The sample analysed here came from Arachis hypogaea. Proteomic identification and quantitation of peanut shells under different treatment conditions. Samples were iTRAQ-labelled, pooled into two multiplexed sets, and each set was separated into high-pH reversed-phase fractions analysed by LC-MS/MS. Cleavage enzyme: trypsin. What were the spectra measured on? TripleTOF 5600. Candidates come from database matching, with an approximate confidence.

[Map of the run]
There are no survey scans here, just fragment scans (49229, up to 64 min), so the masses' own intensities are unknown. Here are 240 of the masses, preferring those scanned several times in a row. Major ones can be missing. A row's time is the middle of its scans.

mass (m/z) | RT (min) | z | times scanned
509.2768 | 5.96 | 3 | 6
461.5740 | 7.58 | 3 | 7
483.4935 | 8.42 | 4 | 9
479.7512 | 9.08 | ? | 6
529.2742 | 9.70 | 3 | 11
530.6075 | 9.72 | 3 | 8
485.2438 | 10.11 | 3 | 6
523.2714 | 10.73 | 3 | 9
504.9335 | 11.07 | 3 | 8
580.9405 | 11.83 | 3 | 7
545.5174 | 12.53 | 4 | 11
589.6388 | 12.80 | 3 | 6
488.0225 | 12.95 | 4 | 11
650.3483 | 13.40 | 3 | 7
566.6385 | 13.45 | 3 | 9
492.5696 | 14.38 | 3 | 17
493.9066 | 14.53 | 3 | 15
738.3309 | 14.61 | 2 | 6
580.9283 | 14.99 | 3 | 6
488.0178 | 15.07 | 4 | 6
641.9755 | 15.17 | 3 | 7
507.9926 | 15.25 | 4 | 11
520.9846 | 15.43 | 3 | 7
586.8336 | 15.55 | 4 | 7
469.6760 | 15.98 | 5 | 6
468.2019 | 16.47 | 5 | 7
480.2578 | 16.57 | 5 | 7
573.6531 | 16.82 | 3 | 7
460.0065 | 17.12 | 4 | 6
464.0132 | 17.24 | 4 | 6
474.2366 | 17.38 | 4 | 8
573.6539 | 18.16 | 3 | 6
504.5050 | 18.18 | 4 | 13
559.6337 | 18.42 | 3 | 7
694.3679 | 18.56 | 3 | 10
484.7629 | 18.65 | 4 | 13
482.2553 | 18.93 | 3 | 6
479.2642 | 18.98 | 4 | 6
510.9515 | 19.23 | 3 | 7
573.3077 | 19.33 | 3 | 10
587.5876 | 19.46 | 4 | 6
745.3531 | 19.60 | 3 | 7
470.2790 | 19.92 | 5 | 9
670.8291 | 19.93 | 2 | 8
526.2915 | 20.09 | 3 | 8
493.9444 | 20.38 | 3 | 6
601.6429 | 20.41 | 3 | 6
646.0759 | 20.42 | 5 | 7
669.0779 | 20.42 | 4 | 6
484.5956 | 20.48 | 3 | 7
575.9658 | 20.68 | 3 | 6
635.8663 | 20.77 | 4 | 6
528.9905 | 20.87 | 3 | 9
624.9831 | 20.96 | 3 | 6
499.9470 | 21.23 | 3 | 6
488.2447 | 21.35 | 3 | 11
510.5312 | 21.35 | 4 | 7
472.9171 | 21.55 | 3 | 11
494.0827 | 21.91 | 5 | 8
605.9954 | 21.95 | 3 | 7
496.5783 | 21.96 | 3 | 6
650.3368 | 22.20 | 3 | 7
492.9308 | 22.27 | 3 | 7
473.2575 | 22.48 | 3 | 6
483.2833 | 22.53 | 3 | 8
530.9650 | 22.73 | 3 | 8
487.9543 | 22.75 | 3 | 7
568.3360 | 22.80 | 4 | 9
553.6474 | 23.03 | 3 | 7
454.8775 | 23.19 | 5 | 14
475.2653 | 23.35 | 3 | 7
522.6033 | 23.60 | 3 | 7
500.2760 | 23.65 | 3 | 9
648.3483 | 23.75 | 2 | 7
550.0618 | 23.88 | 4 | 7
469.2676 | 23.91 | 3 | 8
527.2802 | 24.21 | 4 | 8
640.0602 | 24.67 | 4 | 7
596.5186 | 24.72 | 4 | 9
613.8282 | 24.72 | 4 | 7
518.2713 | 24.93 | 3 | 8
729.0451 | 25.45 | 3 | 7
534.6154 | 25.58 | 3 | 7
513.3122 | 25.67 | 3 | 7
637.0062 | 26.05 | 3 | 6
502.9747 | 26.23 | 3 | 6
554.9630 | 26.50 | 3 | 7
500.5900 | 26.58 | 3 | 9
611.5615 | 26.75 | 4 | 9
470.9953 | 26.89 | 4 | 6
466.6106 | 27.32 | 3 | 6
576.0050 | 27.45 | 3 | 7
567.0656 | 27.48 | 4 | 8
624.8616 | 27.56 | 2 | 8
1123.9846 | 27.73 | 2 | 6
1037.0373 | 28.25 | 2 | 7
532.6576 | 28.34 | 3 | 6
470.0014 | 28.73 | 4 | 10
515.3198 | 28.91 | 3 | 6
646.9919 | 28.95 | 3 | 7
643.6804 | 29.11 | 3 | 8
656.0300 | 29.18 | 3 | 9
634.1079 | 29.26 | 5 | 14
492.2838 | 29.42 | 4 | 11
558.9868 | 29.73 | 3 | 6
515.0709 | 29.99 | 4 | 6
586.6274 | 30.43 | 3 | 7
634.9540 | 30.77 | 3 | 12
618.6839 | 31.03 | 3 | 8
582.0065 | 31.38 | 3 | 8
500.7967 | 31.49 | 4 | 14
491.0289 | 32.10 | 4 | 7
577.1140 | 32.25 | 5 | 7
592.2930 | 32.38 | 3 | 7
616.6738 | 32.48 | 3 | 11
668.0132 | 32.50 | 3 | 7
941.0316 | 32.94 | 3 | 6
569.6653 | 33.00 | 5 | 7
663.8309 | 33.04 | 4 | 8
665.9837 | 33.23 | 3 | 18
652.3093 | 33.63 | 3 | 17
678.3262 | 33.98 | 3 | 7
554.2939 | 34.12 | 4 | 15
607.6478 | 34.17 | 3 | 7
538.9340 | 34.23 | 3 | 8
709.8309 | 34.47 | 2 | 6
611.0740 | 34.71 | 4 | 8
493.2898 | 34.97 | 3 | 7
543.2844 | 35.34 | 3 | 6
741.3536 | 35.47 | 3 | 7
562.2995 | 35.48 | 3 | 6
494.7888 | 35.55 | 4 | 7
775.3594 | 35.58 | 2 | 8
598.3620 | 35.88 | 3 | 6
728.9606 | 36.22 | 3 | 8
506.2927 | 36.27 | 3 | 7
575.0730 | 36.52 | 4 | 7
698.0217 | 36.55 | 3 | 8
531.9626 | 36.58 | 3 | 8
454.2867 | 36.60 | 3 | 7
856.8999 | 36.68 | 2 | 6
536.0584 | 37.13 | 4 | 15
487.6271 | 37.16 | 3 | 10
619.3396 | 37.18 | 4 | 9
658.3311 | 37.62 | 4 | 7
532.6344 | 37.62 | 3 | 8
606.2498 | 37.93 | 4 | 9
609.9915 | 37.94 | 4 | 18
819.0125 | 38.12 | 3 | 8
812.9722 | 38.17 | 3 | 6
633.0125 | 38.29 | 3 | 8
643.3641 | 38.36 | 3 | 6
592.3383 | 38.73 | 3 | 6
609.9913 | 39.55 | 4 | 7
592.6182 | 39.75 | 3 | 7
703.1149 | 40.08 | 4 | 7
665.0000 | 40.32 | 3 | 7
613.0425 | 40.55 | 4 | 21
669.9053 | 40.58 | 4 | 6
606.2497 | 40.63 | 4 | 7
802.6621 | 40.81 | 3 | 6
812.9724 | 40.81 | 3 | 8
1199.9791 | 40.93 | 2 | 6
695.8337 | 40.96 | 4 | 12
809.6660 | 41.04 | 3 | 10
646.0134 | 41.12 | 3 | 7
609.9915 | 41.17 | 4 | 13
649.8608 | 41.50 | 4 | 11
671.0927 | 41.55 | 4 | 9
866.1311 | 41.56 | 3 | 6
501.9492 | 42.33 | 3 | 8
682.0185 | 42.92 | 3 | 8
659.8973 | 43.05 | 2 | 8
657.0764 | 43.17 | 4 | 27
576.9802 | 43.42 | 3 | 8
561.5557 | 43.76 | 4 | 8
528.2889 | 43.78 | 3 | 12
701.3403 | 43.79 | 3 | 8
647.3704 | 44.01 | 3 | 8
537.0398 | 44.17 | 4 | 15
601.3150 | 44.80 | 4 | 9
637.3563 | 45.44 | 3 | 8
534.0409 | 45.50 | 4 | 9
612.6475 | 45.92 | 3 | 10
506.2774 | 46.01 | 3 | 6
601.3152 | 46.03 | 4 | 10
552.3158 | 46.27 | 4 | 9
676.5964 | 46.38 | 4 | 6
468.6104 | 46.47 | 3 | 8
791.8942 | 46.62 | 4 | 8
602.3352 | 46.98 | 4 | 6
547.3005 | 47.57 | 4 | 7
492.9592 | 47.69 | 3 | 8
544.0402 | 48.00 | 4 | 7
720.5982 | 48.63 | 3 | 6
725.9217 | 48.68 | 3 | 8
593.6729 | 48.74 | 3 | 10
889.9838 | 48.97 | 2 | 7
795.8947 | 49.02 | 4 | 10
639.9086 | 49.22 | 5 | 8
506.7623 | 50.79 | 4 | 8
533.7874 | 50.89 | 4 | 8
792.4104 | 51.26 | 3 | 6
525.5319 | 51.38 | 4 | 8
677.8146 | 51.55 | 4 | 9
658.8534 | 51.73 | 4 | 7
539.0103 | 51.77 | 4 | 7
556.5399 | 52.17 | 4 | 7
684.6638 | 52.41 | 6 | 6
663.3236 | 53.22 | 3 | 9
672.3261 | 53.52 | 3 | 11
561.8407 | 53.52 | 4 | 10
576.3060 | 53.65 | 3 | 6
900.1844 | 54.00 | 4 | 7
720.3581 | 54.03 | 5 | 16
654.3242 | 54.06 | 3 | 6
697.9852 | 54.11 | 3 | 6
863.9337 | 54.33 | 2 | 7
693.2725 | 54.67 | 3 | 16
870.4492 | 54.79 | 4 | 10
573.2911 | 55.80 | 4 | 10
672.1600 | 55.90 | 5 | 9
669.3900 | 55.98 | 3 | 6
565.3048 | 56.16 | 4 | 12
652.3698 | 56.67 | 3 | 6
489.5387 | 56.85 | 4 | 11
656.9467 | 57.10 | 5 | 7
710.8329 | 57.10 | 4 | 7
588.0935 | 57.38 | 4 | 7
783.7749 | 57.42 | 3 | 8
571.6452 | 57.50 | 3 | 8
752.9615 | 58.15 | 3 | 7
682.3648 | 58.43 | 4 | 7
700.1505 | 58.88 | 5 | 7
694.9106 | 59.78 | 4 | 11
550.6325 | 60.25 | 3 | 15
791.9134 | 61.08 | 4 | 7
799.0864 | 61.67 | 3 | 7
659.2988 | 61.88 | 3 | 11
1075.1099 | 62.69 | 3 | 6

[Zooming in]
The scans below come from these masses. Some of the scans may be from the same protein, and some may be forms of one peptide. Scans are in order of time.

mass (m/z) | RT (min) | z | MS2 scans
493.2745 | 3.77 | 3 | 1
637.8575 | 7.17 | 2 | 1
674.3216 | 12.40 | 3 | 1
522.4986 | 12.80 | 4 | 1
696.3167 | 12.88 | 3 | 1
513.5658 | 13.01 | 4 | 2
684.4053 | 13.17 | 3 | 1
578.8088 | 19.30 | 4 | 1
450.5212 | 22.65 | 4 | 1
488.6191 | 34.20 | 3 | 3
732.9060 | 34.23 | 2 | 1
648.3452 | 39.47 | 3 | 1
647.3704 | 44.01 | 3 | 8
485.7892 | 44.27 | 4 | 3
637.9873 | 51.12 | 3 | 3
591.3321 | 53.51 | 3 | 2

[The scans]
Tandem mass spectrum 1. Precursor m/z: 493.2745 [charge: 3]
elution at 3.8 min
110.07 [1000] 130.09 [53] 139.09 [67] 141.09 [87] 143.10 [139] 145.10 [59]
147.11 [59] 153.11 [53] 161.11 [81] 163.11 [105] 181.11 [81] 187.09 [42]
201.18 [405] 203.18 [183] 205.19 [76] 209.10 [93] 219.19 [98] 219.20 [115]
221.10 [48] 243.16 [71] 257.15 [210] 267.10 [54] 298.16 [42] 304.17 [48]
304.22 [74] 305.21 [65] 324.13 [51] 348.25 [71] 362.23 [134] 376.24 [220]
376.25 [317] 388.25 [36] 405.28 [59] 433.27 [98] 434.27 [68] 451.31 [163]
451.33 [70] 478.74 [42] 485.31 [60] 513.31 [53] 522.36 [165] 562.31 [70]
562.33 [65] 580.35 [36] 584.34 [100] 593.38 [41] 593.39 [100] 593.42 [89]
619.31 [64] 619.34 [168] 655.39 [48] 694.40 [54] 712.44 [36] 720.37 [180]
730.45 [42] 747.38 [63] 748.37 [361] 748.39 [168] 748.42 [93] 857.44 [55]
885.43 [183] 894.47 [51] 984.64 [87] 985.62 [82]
Putative peptide: (itraq8)-GAEGEHAAK(itraq8) (99%)
Source protein: Glucosidase 2 subunit beta (Ahy_B04g070545, A0A444ZHJ4)
What each peak is: imm(H) = 110.07; cleaved tag = 305.21; int GEH = 324.13; b1+ = 362.23; a2+ = 405.28; b2+ = 433.27; y1+ = 451.31; b7++ = 478.74; y2+ = 522.36; b3+ = 562.31; y3+ = 593.39; b4+ = 619.34; y4-H2O+ = 712.44; y4+ = 730.45; b5+ = 748.37; a6+ = 857.44; b6+ = 885.43

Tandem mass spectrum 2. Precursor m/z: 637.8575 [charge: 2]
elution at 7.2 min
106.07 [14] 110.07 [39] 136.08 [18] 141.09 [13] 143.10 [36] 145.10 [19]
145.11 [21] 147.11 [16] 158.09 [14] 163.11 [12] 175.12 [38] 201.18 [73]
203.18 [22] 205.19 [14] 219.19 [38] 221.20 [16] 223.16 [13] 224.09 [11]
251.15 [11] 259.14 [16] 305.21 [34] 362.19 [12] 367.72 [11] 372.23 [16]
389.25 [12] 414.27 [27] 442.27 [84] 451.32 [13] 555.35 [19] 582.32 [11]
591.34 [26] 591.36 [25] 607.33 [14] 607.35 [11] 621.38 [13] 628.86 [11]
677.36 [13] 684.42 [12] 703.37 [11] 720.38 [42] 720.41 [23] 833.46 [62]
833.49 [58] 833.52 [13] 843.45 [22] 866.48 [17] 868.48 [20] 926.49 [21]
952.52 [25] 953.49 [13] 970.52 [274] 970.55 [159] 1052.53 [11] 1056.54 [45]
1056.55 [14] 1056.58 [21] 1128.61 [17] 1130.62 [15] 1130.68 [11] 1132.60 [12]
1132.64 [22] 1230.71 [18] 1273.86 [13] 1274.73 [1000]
Putative peptide: (itraq8)-HIETTLTR (99%)
Source protein: Uncharacterized protein (Ahy_B04g069270, A0A444ZC42)
What each peak is: imm(H) = 110.07; y1-NH3+ = 158.09; y1+ = 175.12; y2-NH3+ = 259.14; cleaved tag = 305.21; y3-NH3+ = 372.23; y3+ = 389.25; a1+ = 414.27; b1+ = 442.27; b2+ = 555.35; y5+ = 591.34; precursor-H2O++ = 628.86; b3+ = 684.42; y6-NH3+ = 703.37; y6+ = 720.38; y7+ = 833.46; b5-H2O+ = 868.48; precursor+ = 1274.73

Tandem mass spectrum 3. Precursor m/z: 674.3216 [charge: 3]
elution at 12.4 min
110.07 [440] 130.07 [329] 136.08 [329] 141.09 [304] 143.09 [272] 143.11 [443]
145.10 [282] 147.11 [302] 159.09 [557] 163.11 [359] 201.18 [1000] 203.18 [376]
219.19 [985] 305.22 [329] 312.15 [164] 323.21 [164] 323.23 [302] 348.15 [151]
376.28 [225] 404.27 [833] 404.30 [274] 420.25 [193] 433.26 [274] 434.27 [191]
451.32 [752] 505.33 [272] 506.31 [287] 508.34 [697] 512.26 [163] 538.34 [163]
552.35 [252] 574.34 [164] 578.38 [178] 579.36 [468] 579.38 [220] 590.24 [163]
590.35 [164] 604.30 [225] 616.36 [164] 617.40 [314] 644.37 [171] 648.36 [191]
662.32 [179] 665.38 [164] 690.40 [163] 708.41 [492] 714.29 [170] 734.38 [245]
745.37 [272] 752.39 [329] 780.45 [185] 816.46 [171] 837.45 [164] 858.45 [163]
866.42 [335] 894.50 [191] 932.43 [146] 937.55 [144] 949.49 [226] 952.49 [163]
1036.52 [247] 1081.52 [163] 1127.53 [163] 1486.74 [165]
Putative peptide: (itraq8)-VTC(cam)SNTC(cam)WEAGK(itraq8) (99%)
Source protein: a variant or close relative of Glucosidase 2 subunit beta (Ahy_B04g070545, A0A444ZHJ4)
What each peak is: imm(W) = 159.09; cleaved tag = 305.22; a1+ = 376.28; b1+ = 404.27; y1+ = 451.32; b2+ = 505.33; y2+ = 508.34; y3+ = 579.38; b3+ = 665.38; y4-H2O+ = 690.40; y4+ = 708.41; b4-H2O+ = 734.38; b4+ = 752.39; b5+ = 866.42; y5+ = 894.50; b6-H2O+ = 949.49; y6-H2O+ = 1036.52; b7+ = 1127.53

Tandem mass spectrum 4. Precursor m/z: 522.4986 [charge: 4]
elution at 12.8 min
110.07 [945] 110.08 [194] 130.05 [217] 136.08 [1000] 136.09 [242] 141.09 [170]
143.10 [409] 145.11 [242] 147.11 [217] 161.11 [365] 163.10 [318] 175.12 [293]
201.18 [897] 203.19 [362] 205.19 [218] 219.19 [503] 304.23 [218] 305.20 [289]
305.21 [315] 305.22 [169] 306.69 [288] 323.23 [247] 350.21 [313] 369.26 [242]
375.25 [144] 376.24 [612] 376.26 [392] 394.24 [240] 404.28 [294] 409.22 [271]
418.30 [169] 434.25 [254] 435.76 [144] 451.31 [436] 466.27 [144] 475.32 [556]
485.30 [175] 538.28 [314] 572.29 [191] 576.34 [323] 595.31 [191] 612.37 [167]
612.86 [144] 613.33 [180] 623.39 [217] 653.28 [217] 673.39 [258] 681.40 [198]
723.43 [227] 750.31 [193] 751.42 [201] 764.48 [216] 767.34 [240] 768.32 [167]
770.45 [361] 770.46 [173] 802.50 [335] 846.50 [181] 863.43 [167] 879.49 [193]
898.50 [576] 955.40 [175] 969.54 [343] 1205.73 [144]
Putative peptide: (itraq8)-AVHSAQAYGMNDEFSR (99%)
Source protein: Vesicle-associated membrane protein (Ahy_A07g031484, A0A445C3Z9)
What each peak is: imm(H) = 110.07; imm(Y) = 136.08; y1+ = 175.12; cleaved tag = 305.21; b3++ = 306.69; b4++ = 350.21; b1+ = 376.24; y3+ = 409.22; b2+ = 475.32; y4+ = 538.28; b9++ = 595.31; b3+ = 612.37; y5+ = 653.28; b4-H2O+ = 681.40; y6-NH3+ = 750.31; y6+ = 767.34; b5+ = 770.45; b6+ = 898.50; y8+ = 955.40; b7+ = 969.54

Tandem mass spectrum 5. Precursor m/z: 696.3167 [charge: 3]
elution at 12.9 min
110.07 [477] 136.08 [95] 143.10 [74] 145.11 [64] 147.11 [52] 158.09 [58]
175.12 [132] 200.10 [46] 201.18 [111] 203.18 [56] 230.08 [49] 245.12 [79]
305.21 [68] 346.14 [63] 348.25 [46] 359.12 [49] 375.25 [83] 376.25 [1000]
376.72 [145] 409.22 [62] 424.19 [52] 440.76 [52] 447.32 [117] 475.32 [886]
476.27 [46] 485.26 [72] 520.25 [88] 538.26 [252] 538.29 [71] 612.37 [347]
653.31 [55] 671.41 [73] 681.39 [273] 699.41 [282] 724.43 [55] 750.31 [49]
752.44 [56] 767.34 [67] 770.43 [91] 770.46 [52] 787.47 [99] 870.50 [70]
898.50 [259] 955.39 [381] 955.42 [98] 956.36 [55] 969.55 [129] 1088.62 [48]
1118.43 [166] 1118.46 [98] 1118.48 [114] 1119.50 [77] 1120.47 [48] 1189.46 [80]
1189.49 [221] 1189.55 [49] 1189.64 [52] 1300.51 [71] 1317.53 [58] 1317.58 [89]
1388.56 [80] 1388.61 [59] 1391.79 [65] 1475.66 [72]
The same neutral mass as scan 4, in a different charge state and at about the same time. Recurring here: that scan's b3+, b5+, b6+, b7+, y1+, y3+, y6+ and y8+.
Putative peptide: (itraq8)-AVHSAQAYGMNDEFSR (99%)
Source protein: Vesicle-associated membrane protein (Ahy_A07g031484, A0A445C3Z9)
What each peak is: imm(H) = 110.07; imm(Y) = 136.08; y1-NH3+ = 158.09; y1+ = 175.12; int AQ = 200.10; int ND = 230.08; y2-NH3+ = 245.12; cleaved tag = 305.21; a1+ = 348.25; int NDE = 359.12; b1+ = 376.25; b5-H2O++ = 376.72; y3+ = 409.22; int HSAQ = 424.19; b6-H2O++ = 440.76; a2+ = 447.32; b2+ = 475.32; b7-H2O++ = 476.27; b7++ = 485.26; y4-H2O+ = 520.25; y4+ = 538.26; b3+ = 612.37; y5+ = 653.31; a4+ = 671.41; b4-H2O+ = 681.39; b4+ = 699.41; y6-NH3+ = 750.31; b5-H2O+ = 752.44; y6+ = 767.34; b5+ = 770.43; a6+ = 870.50; b6+ = 898.50; y8+ = 955.39; b7+ = 969.55; y9+ = 1118.46; y10+ = 1189.49; b9+ = 1189.64; y11-NH3+ = 1300.51; y11+ = 1317.53; y12+ = 1388.61; y13+ = 1475.66

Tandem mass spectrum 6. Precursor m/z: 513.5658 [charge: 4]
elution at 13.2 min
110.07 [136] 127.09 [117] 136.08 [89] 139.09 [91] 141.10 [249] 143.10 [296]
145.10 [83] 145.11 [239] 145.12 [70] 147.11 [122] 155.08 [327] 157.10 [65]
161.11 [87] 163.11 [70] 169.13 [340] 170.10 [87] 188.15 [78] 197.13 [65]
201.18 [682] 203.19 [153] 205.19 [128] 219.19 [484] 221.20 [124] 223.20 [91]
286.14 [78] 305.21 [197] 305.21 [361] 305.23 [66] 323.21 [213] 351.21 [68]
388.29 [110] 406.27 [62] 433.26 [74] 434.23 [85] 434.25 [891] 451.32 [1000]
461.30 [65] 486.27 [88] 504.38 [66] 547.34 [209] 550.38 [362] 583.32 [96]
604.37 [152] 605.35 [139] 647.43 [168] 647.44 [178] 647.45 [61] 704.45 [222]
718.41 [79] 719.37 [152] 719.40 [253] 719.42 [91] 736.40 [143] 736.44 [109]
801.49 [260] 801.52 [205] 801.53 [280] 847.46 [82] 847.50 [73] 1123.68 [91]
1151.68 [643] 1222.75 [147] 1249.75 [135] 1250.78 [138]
Putative peptide: (itraq8)-ELGDK(itraq8)VPGPVK(itraq8) (99%)
Source protein: Uncharacterized protein (Ahy_B04g069270, A0A444ZC42)
What each peak is: int LGD = 286.14; cleaved tag = 305.21; int VPGP = 351.21; a1+ = 406.27; b1+ = 434.25; y1+ = 451.32; b2+ = 547.34; y2+ = 550.38; b3+ = 604.37; int GDK(itraq8) = 605.35; y3+ = 647.44; y4+ = 704.45; b4+ = 719.40; y5+ = 801.52; b5+ = 1151.68; a6+ = 1222.75; b6+ = 1250.78

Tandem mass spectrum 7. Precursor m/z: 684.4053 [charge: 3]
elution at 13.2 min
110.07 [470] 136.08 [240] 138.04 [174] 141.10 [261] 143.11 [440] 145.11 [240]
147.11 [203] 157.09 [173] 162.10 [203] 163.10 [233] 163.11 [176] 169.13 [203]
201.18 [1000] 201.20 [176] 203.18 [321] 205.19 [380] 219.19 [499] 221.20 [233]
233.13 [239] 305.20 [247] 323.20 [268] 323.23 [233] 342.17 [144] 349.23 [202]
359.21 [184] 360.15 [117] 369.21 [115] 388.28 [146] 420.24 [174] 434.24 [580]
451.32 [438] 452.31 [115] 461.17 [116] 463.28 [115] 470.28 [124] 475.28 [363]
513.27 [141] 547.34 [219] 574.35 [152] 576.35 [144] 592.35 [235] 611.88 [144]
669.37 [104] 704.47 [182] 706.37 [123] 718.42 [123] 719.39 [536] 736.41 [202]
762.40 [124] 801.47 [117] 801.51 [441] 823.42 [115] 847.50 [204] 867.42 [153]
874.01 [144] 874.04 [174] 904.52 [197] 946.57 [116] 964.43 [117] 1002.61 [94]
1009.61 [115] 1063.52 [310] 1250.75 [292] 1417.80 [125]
The same neutral mass as scan 6, at another charge and at about the same time. Recurring here: scan 6's b1+, b2+, b4+, y1+, y4+ and y5+.
Putative peptide: (itraq8)-ELGDK(itraq8)VPGPVK(itraq8) (99%)
Source protein: Uncharacterized protein (Ahy_B04g069270, A0A444ZC42)
What each peak is: b1+ = 434.24; y1+ = 451.32; b2+ = 547.34; b5++ = 576.35; y4+ = 704.47; b4+ = 719.39; y5+ = 801.51; b6+ = 1250.75

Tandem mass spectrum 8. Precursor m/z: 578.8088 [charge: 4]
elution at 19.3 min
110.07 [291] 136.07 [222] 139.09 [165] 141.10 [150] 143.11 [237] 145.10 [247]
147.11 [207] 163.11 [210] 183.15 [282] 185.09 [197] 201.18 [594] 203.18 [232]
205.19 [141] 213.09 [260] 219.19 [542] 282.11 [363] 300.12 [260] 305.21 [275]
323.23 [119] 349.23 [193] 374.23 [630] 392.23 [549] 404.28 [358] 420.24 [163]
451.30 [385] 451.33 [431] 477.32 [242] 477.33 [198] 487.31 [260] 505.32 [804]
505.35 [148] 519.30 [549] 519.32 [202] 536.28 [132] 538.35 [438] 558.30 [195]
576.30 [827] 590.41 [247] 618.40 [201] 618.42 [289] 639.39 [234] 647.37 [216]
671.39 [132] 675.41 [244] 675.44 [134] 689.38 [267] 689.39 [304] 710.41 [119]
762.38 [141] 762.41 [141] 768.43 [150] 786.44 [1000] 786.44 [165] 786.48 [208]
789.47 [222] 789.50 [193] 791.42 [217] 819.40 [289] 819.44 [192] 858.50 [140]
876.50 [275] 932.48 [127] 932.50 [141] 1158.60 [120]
Putative peptide: (itraq8)-SLLGNSPDSIEGQATSK(itraq8) (99%)
Source protein: Cleft lip and palate transmembrane protein (Ahy_A08g041048, A0A445C1G4)
What each peak is: int SPD-H2O = 282.11; int SPD = 300.12; cleaved tag = 305.21; b1+ = 392.23; y1+ = 451.33; a2+ = 477.33; b2-H2O+ = 487.31; b2+ = 505.32; y2+ = 538.35; a3+ = 590.41; b3+ = 618.42; y3+ = 639.39; b4+ = 675.44; y4+ = 710.41; y12++ = 762.38; b5+ = 789.47; y13++ = 819.40; b6-H2O+ = 858.50; b6+ = 876.50; b9-NH3+ = 1158.60

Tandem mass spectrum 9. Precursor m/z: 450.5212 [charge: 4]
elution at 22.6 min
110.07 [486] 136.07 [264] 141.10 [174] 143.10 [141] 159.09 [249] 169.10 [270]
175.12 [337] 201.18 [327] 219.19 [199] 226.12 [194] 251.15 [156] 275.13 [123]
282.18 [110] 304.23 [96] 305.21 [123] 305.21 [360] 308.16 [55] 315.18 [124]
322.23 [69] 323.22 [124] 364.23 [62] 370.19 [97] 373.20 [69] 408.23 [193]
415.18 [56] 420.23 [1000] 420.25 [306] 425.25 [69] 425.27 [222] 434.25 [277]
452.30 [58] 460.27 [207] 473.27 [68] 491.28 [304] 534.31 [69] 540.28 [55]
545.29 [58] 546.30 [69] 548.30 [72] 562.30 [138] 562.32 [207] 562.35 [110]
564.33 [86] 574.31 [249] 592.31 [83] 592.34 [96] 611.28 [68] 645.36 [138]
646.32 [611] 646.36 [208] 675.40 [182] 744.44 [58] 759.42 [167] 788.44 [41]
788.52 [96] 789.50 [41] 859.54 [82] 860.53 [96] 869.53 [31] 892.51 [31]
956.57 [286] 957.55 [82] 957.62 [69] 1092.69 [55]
Putative peptide: (itraq8)-DPQVVPALIHHLR (99%)
Source protein: Importin N-terminal domain-containing protein (Ahy_B10g101403, A0A444WZK5)
What each peak is: imm(H) = 110.07; y1+ = 175.12; int PAL = 282.18; y3-NH3+ = 408.23; b1+ = 420.23; y3+ = 425.27; y4-NH3+ = 545.29; y4+ = 562.32; b3+ = 645.36; y5+ = 675.40; b4+ = 744.44; y6+ = 788.52; y7+ = 859.54; y8+ = 956.57

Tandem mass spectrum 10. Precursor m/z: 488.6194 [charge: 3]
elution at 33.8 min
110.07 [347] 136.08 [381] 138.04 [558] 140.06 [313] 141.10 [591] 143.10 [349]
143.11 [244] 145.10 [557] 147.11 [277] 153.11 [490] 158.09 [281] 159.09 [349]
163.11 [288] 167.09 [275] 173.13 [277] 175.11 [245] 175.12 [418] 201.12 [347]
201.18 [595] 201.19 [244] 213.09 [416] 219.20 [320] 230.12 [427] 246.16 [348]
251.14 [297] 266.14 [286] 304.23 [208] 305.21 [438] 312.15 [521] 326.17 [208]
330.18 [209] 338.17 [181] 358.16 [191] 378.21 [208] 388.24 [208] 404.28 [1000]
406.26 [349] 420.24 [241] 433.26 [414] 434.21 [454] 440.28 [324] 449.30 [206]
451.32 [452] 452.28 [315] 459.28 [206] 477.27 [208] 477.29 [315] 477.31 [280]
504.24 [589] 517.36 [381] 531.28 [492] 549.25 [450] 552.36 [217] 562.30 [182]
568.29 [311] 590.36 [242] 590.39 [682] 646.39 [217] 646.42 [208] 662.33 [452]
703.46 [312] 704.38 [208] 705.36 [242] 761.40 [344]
Putative peptide: (itraq8)-TALLVIDMQR (99%)
Source protein: Isochorismatase-like domain-containing protein (Ahy_B09g094918, A0A444XCK0)
What each peak is: y1-NH3+ = 158.09; y1+ = 175.12; cleaved tag = 305.21; b1+ = 406.26; y3+ = 434.21; a2+ = 449.30; b2-H2O+ = 459.28; b2+ = 477.29; y4+ = 549.25; b3+ = 590.39; y5+ = 662.33; b4+ = 703.46; y6+ = 761.40

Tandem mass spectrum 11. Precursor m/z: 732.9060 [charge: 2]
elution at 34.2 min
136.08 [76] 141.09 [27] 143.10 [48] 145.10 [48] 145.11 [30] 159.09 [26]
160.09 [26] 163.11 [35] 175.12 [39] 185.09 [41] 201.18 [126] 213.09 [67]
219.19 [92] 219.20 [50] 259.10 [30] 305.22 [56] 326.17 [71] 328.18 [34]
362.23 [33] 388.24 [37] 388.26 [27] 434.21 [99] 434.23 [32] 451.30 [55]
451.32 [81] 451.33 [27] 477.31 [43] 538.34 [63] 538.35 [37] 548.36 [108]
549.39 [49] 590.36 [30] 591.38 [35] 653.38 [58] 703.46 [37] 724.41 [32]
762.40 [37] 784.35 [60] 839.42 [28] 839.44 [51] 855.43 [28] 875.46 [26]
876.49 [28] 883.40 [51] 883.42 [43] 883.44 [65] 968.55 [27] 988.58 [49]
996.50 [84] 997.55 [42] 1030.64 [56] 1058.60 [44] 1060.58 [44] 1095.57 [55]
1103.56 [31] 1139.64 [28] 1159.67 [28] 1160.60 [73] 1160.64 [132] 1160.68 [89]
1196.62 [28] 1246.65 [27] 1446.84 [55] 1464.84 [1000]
Putative peptide: (itraq8)-TALLVIDMQR with an M+1 precursor (45%); else (itraq8)-TALLVIDMQ(deam)R (25%)
Source protein: Isochorismatase-like domain-containing protein (Ahy_B09g094918, A0A444XCK0), if the peptide is right
What each peak is (first sequence): y1+ = 175.12; y3+ = 434.21; b2+ = 477.31; b3+ = 590.36; b3+ iso1 = 591.38; b4+ = 703.46; b7+ = 1030.64; y9+ = 1058.60

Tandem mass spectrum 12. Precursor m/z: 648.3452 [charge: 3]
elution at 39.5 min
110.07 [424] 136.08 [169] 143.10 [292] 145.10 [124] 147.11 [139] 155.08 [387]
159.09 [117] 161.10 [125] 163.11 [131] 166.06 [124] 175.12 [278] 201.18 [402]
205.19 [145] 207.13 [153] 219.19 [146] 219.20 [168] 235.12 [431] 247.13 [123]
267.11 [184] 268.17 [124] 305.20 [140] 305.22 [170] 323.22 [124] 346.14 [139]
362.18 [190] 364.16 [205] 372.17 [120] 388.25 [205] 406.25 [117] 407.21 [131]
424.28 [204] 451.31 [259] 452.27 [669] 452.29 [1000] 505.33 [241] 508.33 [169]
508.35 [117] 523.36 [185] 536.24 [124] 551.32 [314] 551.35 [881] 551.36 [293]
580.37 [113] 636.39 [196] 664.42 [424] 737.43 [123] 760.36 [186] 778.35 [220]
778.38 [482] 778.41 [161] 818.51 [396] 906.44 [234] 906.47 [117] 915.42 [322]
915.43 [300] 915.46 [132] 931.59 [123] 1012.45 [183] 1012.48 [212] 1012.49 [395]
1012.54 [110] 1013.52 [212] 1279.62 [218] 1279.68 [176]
Putative peptide: (itraq8)-FVLPGLPHELEMTR (99%)
Source protein: Glycosyltransferase (Ahy_Scaffold1g106939, A0A444WTH6)
What each peak is: imm(H) = 110.07; y1+ = 175.12; cleaved tag = 305.22; int PHE = 364.16; int ELE = 372.17; y3+ = 407.21; a1+ = 424.28; b1+ = 452.29; a2+ = 523.36; y4+ = 536.24; b2+ = 551.35; b3+ = 664.42; y6-H2O+ = 760.36; y6+ = 778.38; b5+ = 818.51; y7+ = 915.43; b6+ = 931.59; y8+ = 1012.49; y11+ = 1279.62

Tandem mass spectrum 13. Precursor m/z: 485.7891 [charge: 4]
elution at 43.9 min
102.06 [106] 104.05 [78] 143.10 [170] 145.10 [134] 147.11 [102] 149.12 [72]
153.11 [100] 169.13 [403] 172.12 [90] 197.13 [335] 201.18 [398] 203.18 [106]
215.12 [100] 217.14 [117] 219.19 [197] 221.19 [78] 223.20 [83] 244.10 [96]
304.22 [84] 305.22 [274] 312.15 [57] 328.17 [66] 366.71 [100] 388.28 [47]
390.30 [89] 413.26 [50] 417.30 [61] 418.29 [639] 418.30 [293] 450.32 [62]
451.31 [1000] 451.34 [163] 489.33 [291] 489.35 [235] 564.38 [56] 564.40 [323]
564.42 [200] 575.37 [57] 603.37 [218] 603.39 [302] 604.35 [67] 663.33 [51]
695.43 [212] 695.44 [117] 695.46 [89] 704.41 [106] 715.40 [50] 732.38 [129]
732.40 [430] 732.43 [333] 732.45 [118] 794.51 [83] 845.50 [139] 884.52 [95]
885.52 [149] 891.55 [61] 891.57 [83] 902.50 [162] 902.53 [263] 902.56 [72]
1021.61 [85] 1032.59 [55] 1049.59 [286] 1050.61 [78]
Putative peptide: (itraq8)-LANEIGFPVMIK(itraq8) (99%)
Source protein: biotin carboxylase (Ahy_A03g013369, A0A445DVB4)
What each peak is: imm(E) = 102.06; imm(M) = 104.05; cleaved tag = 305.22; int PVM = 328.17; a1+ = 390.30; b1+ = 418.30; y1+ = 451.31; b2+ = 489.33; y2+ = 564.40; a3+ = 575.37; b3+ = 603.39; y3+ = 695.44; a4+ = 704.41; b4-NH3+ = 715.40; b4+ = 732.43; y4+ = 794.51; b5+ = 845.50; b6-H2O+ = 884.52; b6-NH3+ = 885.52; y5+ = 891.57; b6+ = 902.53; y6-NH3+ = 1021.61; b7-NH3+ = 1032.59; b7+ = 1049.59; b7+ iso1 = 1050.61

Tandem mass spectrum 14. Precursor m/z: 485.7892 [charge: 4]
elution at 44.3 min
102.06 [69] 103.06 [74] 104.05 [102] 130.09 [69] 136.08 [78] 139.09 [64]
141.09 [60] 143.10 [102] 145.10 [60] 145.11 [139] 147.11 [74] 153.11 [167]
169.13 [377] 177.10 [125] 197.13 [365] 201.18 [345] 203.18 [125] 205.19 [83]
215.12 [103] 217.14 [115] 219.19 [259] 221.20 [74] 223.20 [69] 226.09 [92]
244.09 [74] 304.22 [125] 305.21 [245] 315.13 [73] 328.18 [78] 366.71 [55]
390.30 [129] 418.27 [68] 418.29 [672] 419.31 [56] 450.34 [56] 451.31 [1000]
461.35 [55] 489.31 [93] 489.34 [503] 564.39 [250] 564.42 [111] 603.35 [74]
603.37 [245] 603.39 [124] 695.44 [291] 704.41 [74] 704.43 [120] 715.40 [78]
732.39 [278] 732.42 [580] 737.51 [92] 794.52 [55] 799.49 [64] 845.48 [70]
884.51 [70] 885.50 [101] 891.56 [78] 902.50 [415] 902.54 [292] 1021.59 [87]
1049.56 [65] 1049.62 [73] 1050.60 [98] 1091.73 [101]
Same precursor as scan 13 and at about the same time. Recurring here: that scan's b4+, b5+, b6+, y1+, y2+, y3+, y4+ and y5+.
Putative peptide: (itraq8)-LANEIGFPVMIK(itraq8) (99%)
Source protein: biotin carboxylase (Ahy_A03g013369, A0A445DVB4)
What each peak is: imm(E) = 102.06; imm(M) = 104.05; int PV-CO = 169.13; int PV = 197.13; int NE = 244.09; cleaved tag = 305.21; int ANE = 315.13; a1+ = 390.30; b1+ = 418.29; y1+ = 451.31; a2+ = 461.35; b2+ = 489.34; y2+ = 564.39; b3+ = 603.37; y3+ = 695.44; a4+ = 704.43; b4-NH3+ = 715.40; b4+ = 732.42; y4+ = 794.52; b5+ = 845.48; b6-H2O+ = 884.51; b6-NH3+ = 885.50; y5+ = 891.56; b6+ = 902.54; y6-NH3+ = 1021.59; b7+ = 1049.62

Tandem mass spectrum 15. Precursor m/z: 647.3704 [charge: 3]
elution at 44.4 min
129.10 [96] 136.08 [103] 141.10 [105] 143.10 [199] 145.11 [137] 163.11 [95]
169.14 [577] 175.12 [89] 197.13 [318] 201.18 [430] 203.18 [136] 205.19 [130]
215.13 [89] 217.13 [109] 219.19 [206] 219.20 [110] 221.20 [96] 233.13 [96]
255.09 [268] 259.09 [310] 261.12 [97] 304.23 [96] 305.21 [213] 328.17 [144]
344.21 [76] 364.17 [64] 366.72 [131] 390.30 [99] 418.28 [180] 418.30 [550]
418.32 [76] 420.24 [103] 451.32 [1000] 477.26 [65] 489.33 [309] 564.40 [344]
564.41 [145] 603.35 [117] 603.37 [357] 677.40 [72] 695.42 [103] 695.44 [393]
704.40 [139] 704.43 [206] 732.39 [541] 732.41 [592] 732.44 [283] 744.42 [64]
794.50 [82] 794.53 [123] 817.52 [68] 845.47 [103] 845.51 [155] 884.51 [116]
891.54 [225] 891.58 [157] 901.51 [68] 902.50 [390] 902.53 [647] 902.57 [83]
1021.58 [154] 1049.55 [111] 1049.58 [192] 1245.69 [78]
The same neutral mass as scan 13, in a different charge state and at about the same time. Shared peaks include scan 13's b5+, b6+, b7+, y1+, y2+, y3+, y4+ and y5+.
Putative peptide: (itraq8)-LANEIGFPVMIK(itraq8) (99%)
Source protein: biotin carboxylase (Ahy_A03g013369, A0A445DVB4)
What each peak is: int PV-CO = 169.14; int PV = 197.13; cleaved tag = 305.21; int PVM = 328.17; a1+ = 390.30; b1+ = 418.30; y1+ = 451.32; b2+ = 489.33; y2+ = 564.40; b3+ = 603.37; y3+ = 695.44; a4+ = 704.43; b4+ = 732.41; y4+ = 794.50; a5+ = 817.52; b5+ = 845.51; b6-H2O+ = 884.51; y5+ = 891.58; b6+ = 902.53; y6-NH3+ = 1021.58; b7+ = 1049.58; b9+ = 1245.69

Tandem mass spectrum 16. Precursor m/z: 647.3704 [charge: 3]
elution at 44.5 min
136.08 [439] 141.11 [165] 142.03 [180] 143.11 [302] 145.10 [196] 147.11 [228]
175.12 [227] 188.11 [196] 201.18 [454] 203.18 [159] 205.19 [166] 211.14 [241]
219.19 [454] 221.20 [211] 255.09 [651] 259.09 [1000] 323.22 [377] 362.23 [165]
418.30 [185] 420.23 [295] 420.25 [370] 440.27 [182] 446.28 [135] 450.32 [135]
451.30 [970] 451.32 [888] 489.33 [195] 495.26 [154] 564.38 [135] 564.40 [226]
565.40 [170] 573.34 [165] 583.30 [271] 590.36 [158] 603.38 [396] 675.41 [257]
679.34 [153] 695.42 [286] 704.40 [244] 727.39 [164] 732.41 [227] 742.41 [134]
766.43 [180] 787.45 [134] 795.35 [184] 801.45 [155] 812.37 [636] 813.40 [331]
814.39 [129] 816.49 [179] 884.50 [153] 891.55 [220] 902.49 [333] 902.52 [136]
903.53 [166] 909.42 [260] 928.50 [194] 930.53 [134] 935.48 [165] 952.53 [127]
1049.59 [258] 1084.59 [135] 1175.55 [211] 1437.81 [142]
Same precursor as scan 15 and at about the same time. Shared peaks include scan 15's b2+, b3+, b4+, b6+, b7+, y1+, y2+ and y3+.
Putative peptide: (itraq8)-LANEIGFPVMIK(itraq8) (99%)
Source protein: biotin carboxylase (Ahy_A03g013369, A0A445DVB4)
What each peak is: b1+ = 418.30; y5++ = 446.28; y1+ = 451.32; b2+ = 489.33; y2+ = 564.40; b3+ = 603.38; y3+ = 695.42; b4+ = 732.41; b6-H2O+ = 884.50; y5+ = 891.55; b6+ = 902.52; b7+ = 1049.59

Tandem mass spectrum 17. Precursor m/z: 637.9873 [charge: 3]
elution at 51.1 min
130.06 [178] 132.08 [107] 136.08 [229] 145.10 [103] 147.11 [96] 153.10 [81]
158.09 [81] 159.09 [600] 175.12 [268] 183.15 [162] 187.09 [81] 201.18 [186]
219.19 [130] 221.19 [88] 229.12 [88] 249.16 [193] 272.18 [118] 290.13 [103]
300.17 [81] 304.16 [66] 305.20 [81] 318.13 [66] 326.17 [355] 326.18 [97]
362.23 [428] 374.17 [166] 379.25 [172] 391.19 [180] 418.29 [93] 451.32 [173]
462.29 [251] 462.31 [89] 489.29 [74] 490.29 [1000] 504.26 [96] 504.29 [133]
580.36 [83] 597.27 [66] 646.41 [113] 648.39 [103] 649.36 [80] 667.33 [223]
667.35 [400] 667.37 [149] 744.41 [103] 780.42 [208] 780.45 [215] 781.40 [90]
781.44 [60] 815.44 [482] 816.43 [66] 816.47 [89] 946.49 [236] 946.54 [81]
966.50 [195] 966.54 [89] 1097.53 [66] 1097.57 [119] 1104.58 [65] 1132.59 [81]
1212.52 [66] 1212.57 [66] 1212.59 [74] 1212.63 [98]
Putative peptide: (itraq8)-GQPLDMWLYISER (99%)
Source protein: Cleft lip and palate transmembrane protein (Ahy_A08g041048, A0A445C1G4)
What each peak is: imm(Y) = 136.08; y1-NH3+ = 158.09; imm(W) = 159.09; y1+ = 175.12; int LD = 229.12; int WL-CO = 272.18; int MW-CO = 290.13; int WL = 300.17; y2+ = 304.16; int MW = 318.13; int PLD = 326.17; b1+ = 362.23; y3-NH3+ = 374.17; y3+ = 391.19; a2+ = 462.29; b2+ = 490.29; y4+ = 504.29; y5+ = 667.35; y6+ = 780.42; b5+ = 815.44; b6+ = 946.49; y7+ = 966.50; y8+ = 1097.53; a7+ = 1104.58; b7+ = 1132.59; y9+ = 1212.57

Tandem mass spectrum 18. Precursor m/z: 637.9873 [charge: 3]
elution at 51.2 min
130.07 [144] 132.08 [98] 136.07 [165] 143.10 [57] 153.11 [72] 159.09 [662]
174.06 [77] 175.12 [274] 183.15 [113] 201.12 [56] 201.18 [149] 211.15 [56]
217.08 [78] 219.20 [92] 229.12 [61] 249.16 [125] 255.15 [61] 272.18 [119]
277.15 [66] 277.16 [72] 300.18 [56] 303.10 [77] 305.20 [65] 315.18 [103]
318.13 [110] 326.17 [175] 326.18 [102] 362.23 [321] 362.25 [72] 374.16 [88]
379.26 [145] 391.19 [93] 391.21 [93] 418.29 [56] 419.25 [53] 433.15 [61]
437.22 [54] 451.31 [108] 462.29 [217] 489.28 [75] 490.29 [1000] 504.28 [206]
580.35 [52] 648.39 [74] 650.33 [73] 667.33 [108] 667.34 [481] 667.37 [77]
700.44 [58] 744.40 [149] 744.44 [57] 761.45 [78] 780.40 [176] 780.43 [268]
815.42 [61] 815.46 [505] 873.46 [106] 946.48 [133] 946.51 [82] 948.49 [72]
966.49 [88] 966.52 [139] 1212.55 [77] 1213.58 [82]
The same precursor as scan 17 and at about the same time. The peaks in common include scan 17's b5+, b6+, y1+, y3+, y5+, y6+, y7+ and y9+.
Putative peptide: (itraq8)-GQPLDMWLYISER (99%)
Source protein: Cleft lip and palate transmembrane protein (Ahy_A08g041048, A0A445C1G4)
What each peak is: imm(Y) = 136.07; imm(W) = 159.09; y1+ = 175.12; int PL-CO = 183.15; int IS = 201.12; int PL = 211.15; int SE = 217.08; int LD = 229.12; int LY-CO = 249.16; int LY = 277.15; int MW = 318.13; int PLD = 326.17; b1+ = 362.23; y3-NH3+ = 374.16; y3+ = 391.19; int DMW = 433.15; a2+ = 462.29; b2+ = 490.29; y4+ = 504.28; y5-NH3+ = 650.33; y5+ = 667.34; b4+ = 700.44; y6+ = 780.43; b5+ = 815.46; b6+ = 946.48; y7-H2O+ = 948.49; y7+ = 966.49; y9+ = 1212.55

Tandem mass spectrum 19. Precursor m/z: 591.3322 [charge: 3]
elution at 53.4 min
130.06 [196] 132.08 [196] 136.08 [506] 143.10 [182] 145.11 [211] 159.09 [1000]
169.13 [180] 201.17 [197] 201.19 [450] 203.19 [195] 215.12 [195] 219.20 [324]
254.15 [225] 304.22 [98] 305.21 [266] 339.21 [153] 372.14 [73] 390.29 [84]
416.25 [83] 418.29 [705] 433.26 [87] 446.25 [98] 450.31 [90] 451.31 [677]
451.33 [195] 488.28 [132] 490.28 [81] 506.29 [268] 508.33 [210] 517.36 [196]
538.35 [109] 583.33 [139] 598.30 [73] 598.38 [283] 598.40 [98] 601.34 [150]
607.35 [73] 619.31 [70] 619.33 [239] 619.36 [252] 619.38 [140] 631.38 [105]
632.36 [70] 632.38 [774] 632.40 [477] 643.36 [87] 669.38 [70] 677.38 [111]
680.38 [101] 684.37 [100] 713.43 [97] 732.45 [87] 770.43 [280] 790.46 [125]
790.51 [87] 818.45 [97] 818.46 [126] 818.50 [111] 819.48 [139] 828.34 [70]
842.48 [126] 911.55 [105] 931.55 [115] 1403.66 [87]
Putative peptide: (itraq8)-IVDWLAGN(deam)FK(itraq8) (98%)
Source protein: Uncharacterized protein (Ahy_B04g069270, A0A444ZC42)
What each peak is: imm(W) = 159.09; cleaved tag = 305.21; a1+ = 390.29; b1+ = 418.29; y1+ = 451.31; b2+ = 517.36; y2+ = 598.38; y8-H2O++ = 619.33; b3+ = 632.38; y4+ = 770.43; a4+ = 790.46; b4+ = 818.46; b5+ = 931.55

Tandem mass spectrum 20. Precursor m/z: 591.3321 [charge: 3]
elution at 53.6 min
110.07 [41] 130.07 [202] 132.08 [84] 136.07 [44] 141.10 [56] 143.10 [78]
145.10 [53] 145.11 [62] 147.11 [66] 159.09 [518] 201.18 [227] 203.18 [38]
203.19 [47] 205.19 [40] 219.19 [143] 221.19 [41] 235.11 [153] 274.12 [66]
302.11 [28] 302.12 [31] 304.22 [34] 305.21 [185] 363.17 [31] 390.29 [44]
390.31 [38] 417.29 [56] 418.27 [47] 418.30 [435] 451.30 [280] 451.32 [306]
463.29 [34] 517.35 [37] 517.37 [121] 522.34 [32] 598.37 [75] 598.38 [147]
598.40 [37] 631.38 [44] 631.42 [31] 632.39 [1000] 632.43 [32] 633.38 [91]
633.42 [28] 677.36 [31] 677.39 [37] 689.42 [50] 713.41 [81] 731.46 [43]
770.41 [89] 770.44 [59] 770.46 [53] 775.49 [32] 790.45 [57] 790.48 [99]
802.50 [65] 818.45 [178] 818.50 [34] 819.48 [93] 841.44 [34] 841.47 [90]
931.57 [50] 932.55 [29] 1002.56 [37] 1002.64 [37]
Same precursor as scan 19 and at about the same time. Recurring here: scan 19's b1+, b2+, b3+, b4+, b5+, y2+ and y4+.
Putative peptide: (itraq8)-IVDWLAGN(deam)FK(itraq8) (99%)
Source protein: Uncharacterized protein (Ahy_B04g069270, A0A444ZC42)
What each peak is: imm(W) = 159.09; cleaved tag = 305.21; a1+ = 390.29; b1+ = 418.30; y1+ = 451.32; b2+ = 517.37; y2+ = 598.38; b3+ = 632.39; y3+ = 713.41; y4+ = 770.44; a4+ = 790.48; b4+ = 818.45; y5+ = 841.47; b5+ = 931.57; b6+ = 1002.56

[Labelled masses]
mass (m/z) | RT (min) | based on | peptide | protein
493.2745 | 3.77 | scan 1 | (itraq8)-GAEGEHAAK(itraq8) | Glucosidase 2 subunit beta (A0A444ZHJ4)
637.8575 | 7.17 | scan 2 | (itraq8)-HIETTLTR | Uncharacterized protein (A0A444ZC42)
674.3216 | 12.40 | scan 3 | (itraq8)-VTC(cam)SNTC(cam)WEAGK(itraq8) | a variant or close relative of Glucosidase 2 subunit beta (A0A444ZHJ4)
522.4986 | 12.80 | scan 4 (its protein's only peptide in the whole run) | (itraq8)-AVHSAQAYGMNDEFSR | Vesicle-associated membrane protein (A0A445C3Z9) (rests on one peptide)
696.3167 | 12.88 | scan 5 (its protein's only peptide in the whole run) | (itraq8)-AVHSAQAYGMNDEFSR | Vesicle-associated membrane protein (A0A445C3Z9) (rests on one peptide)
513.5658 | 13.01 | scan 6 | (itraq8)-ELGDK(itraq8)VPGPVK(itraq8) | Uncharacterized protein (A0A444ZC42)
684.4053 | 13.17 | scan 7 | (itraq8)-ELGDK(itraq8)VPGPVK(itraq8) | Uncharacterized protein (A0A444ZC42)
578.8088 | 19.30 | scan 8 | (itraq8)-SLLGNSPDSIEGQATSK(itraq8) | Cleft lip and palate transmembrane protein (A0A445C1G4)
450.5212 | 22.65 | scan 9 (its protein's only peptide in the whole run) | (itraq8)-DPQVVPALIHHLR | Importin N-terminal domain-containing protein (A0A444WZK5) (rests on one peptide)
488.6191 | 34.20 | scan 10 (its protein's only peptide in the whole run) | (itraq8)-TALLVIDMQR | Isochorismatase-like domain-containing protein (A0A444XCK0) (rests on one peptide)
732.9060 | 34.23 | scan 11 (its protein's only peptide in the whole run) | (itraq8)-TALLVIDMQR with an M+1 precursor (only a guess) | Isochorismatase-like domain-containing protein (A0A444XCK0), if the peptide is right (rests on one peptide)
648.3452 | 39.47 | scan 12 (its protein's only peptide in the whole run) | (itraq8)-FVLPGLPHELEMTR | Glycosyltransferase (A0A444WTH6) (rests on one peptide)
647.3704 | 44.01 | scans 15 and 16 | (itraq8)-LANEIGFPVMIK(itraq8) | biotin carboxylase (A0A445DVB4)
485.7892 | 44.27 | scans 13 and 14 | (itraq8)-LANEIGFPVMIK(itraq8) | biotin carboxylase (A0A445DVB4)
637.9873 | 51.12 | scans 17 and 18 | (itraq8)-GQPLDMWLYISER | Cleft lip and palate transmembrane protein (A0A445C1G4)
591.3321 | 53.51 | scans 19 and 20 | (itraq8)-IVDWLAGN(deam)FK(itraq8) | Uncharacterized protein (A0A444ZC42)

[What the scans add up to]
- Scans 1 and 3: 2 peptides of Glucosidase 2 subunit beta (Ahy_B04g070545, A0A444ZHJ4) or of its close relatives.
- Scans 2, 6, 7, 19 and 20: 3 peptides of Uncharacterized protein (Ahy_B04g069270, A0A444ZC42). These scans cover residues 298-307, 357-364 and 614-624 of its 842 residues.
- Scans 8, 17 and 18: 2 peptides of Cleft lip and palate transmembrane protein (Ahy_A08g041048, A0A445C1G4). These scans cover residues 63-75 and 169-185 of its 550 residues.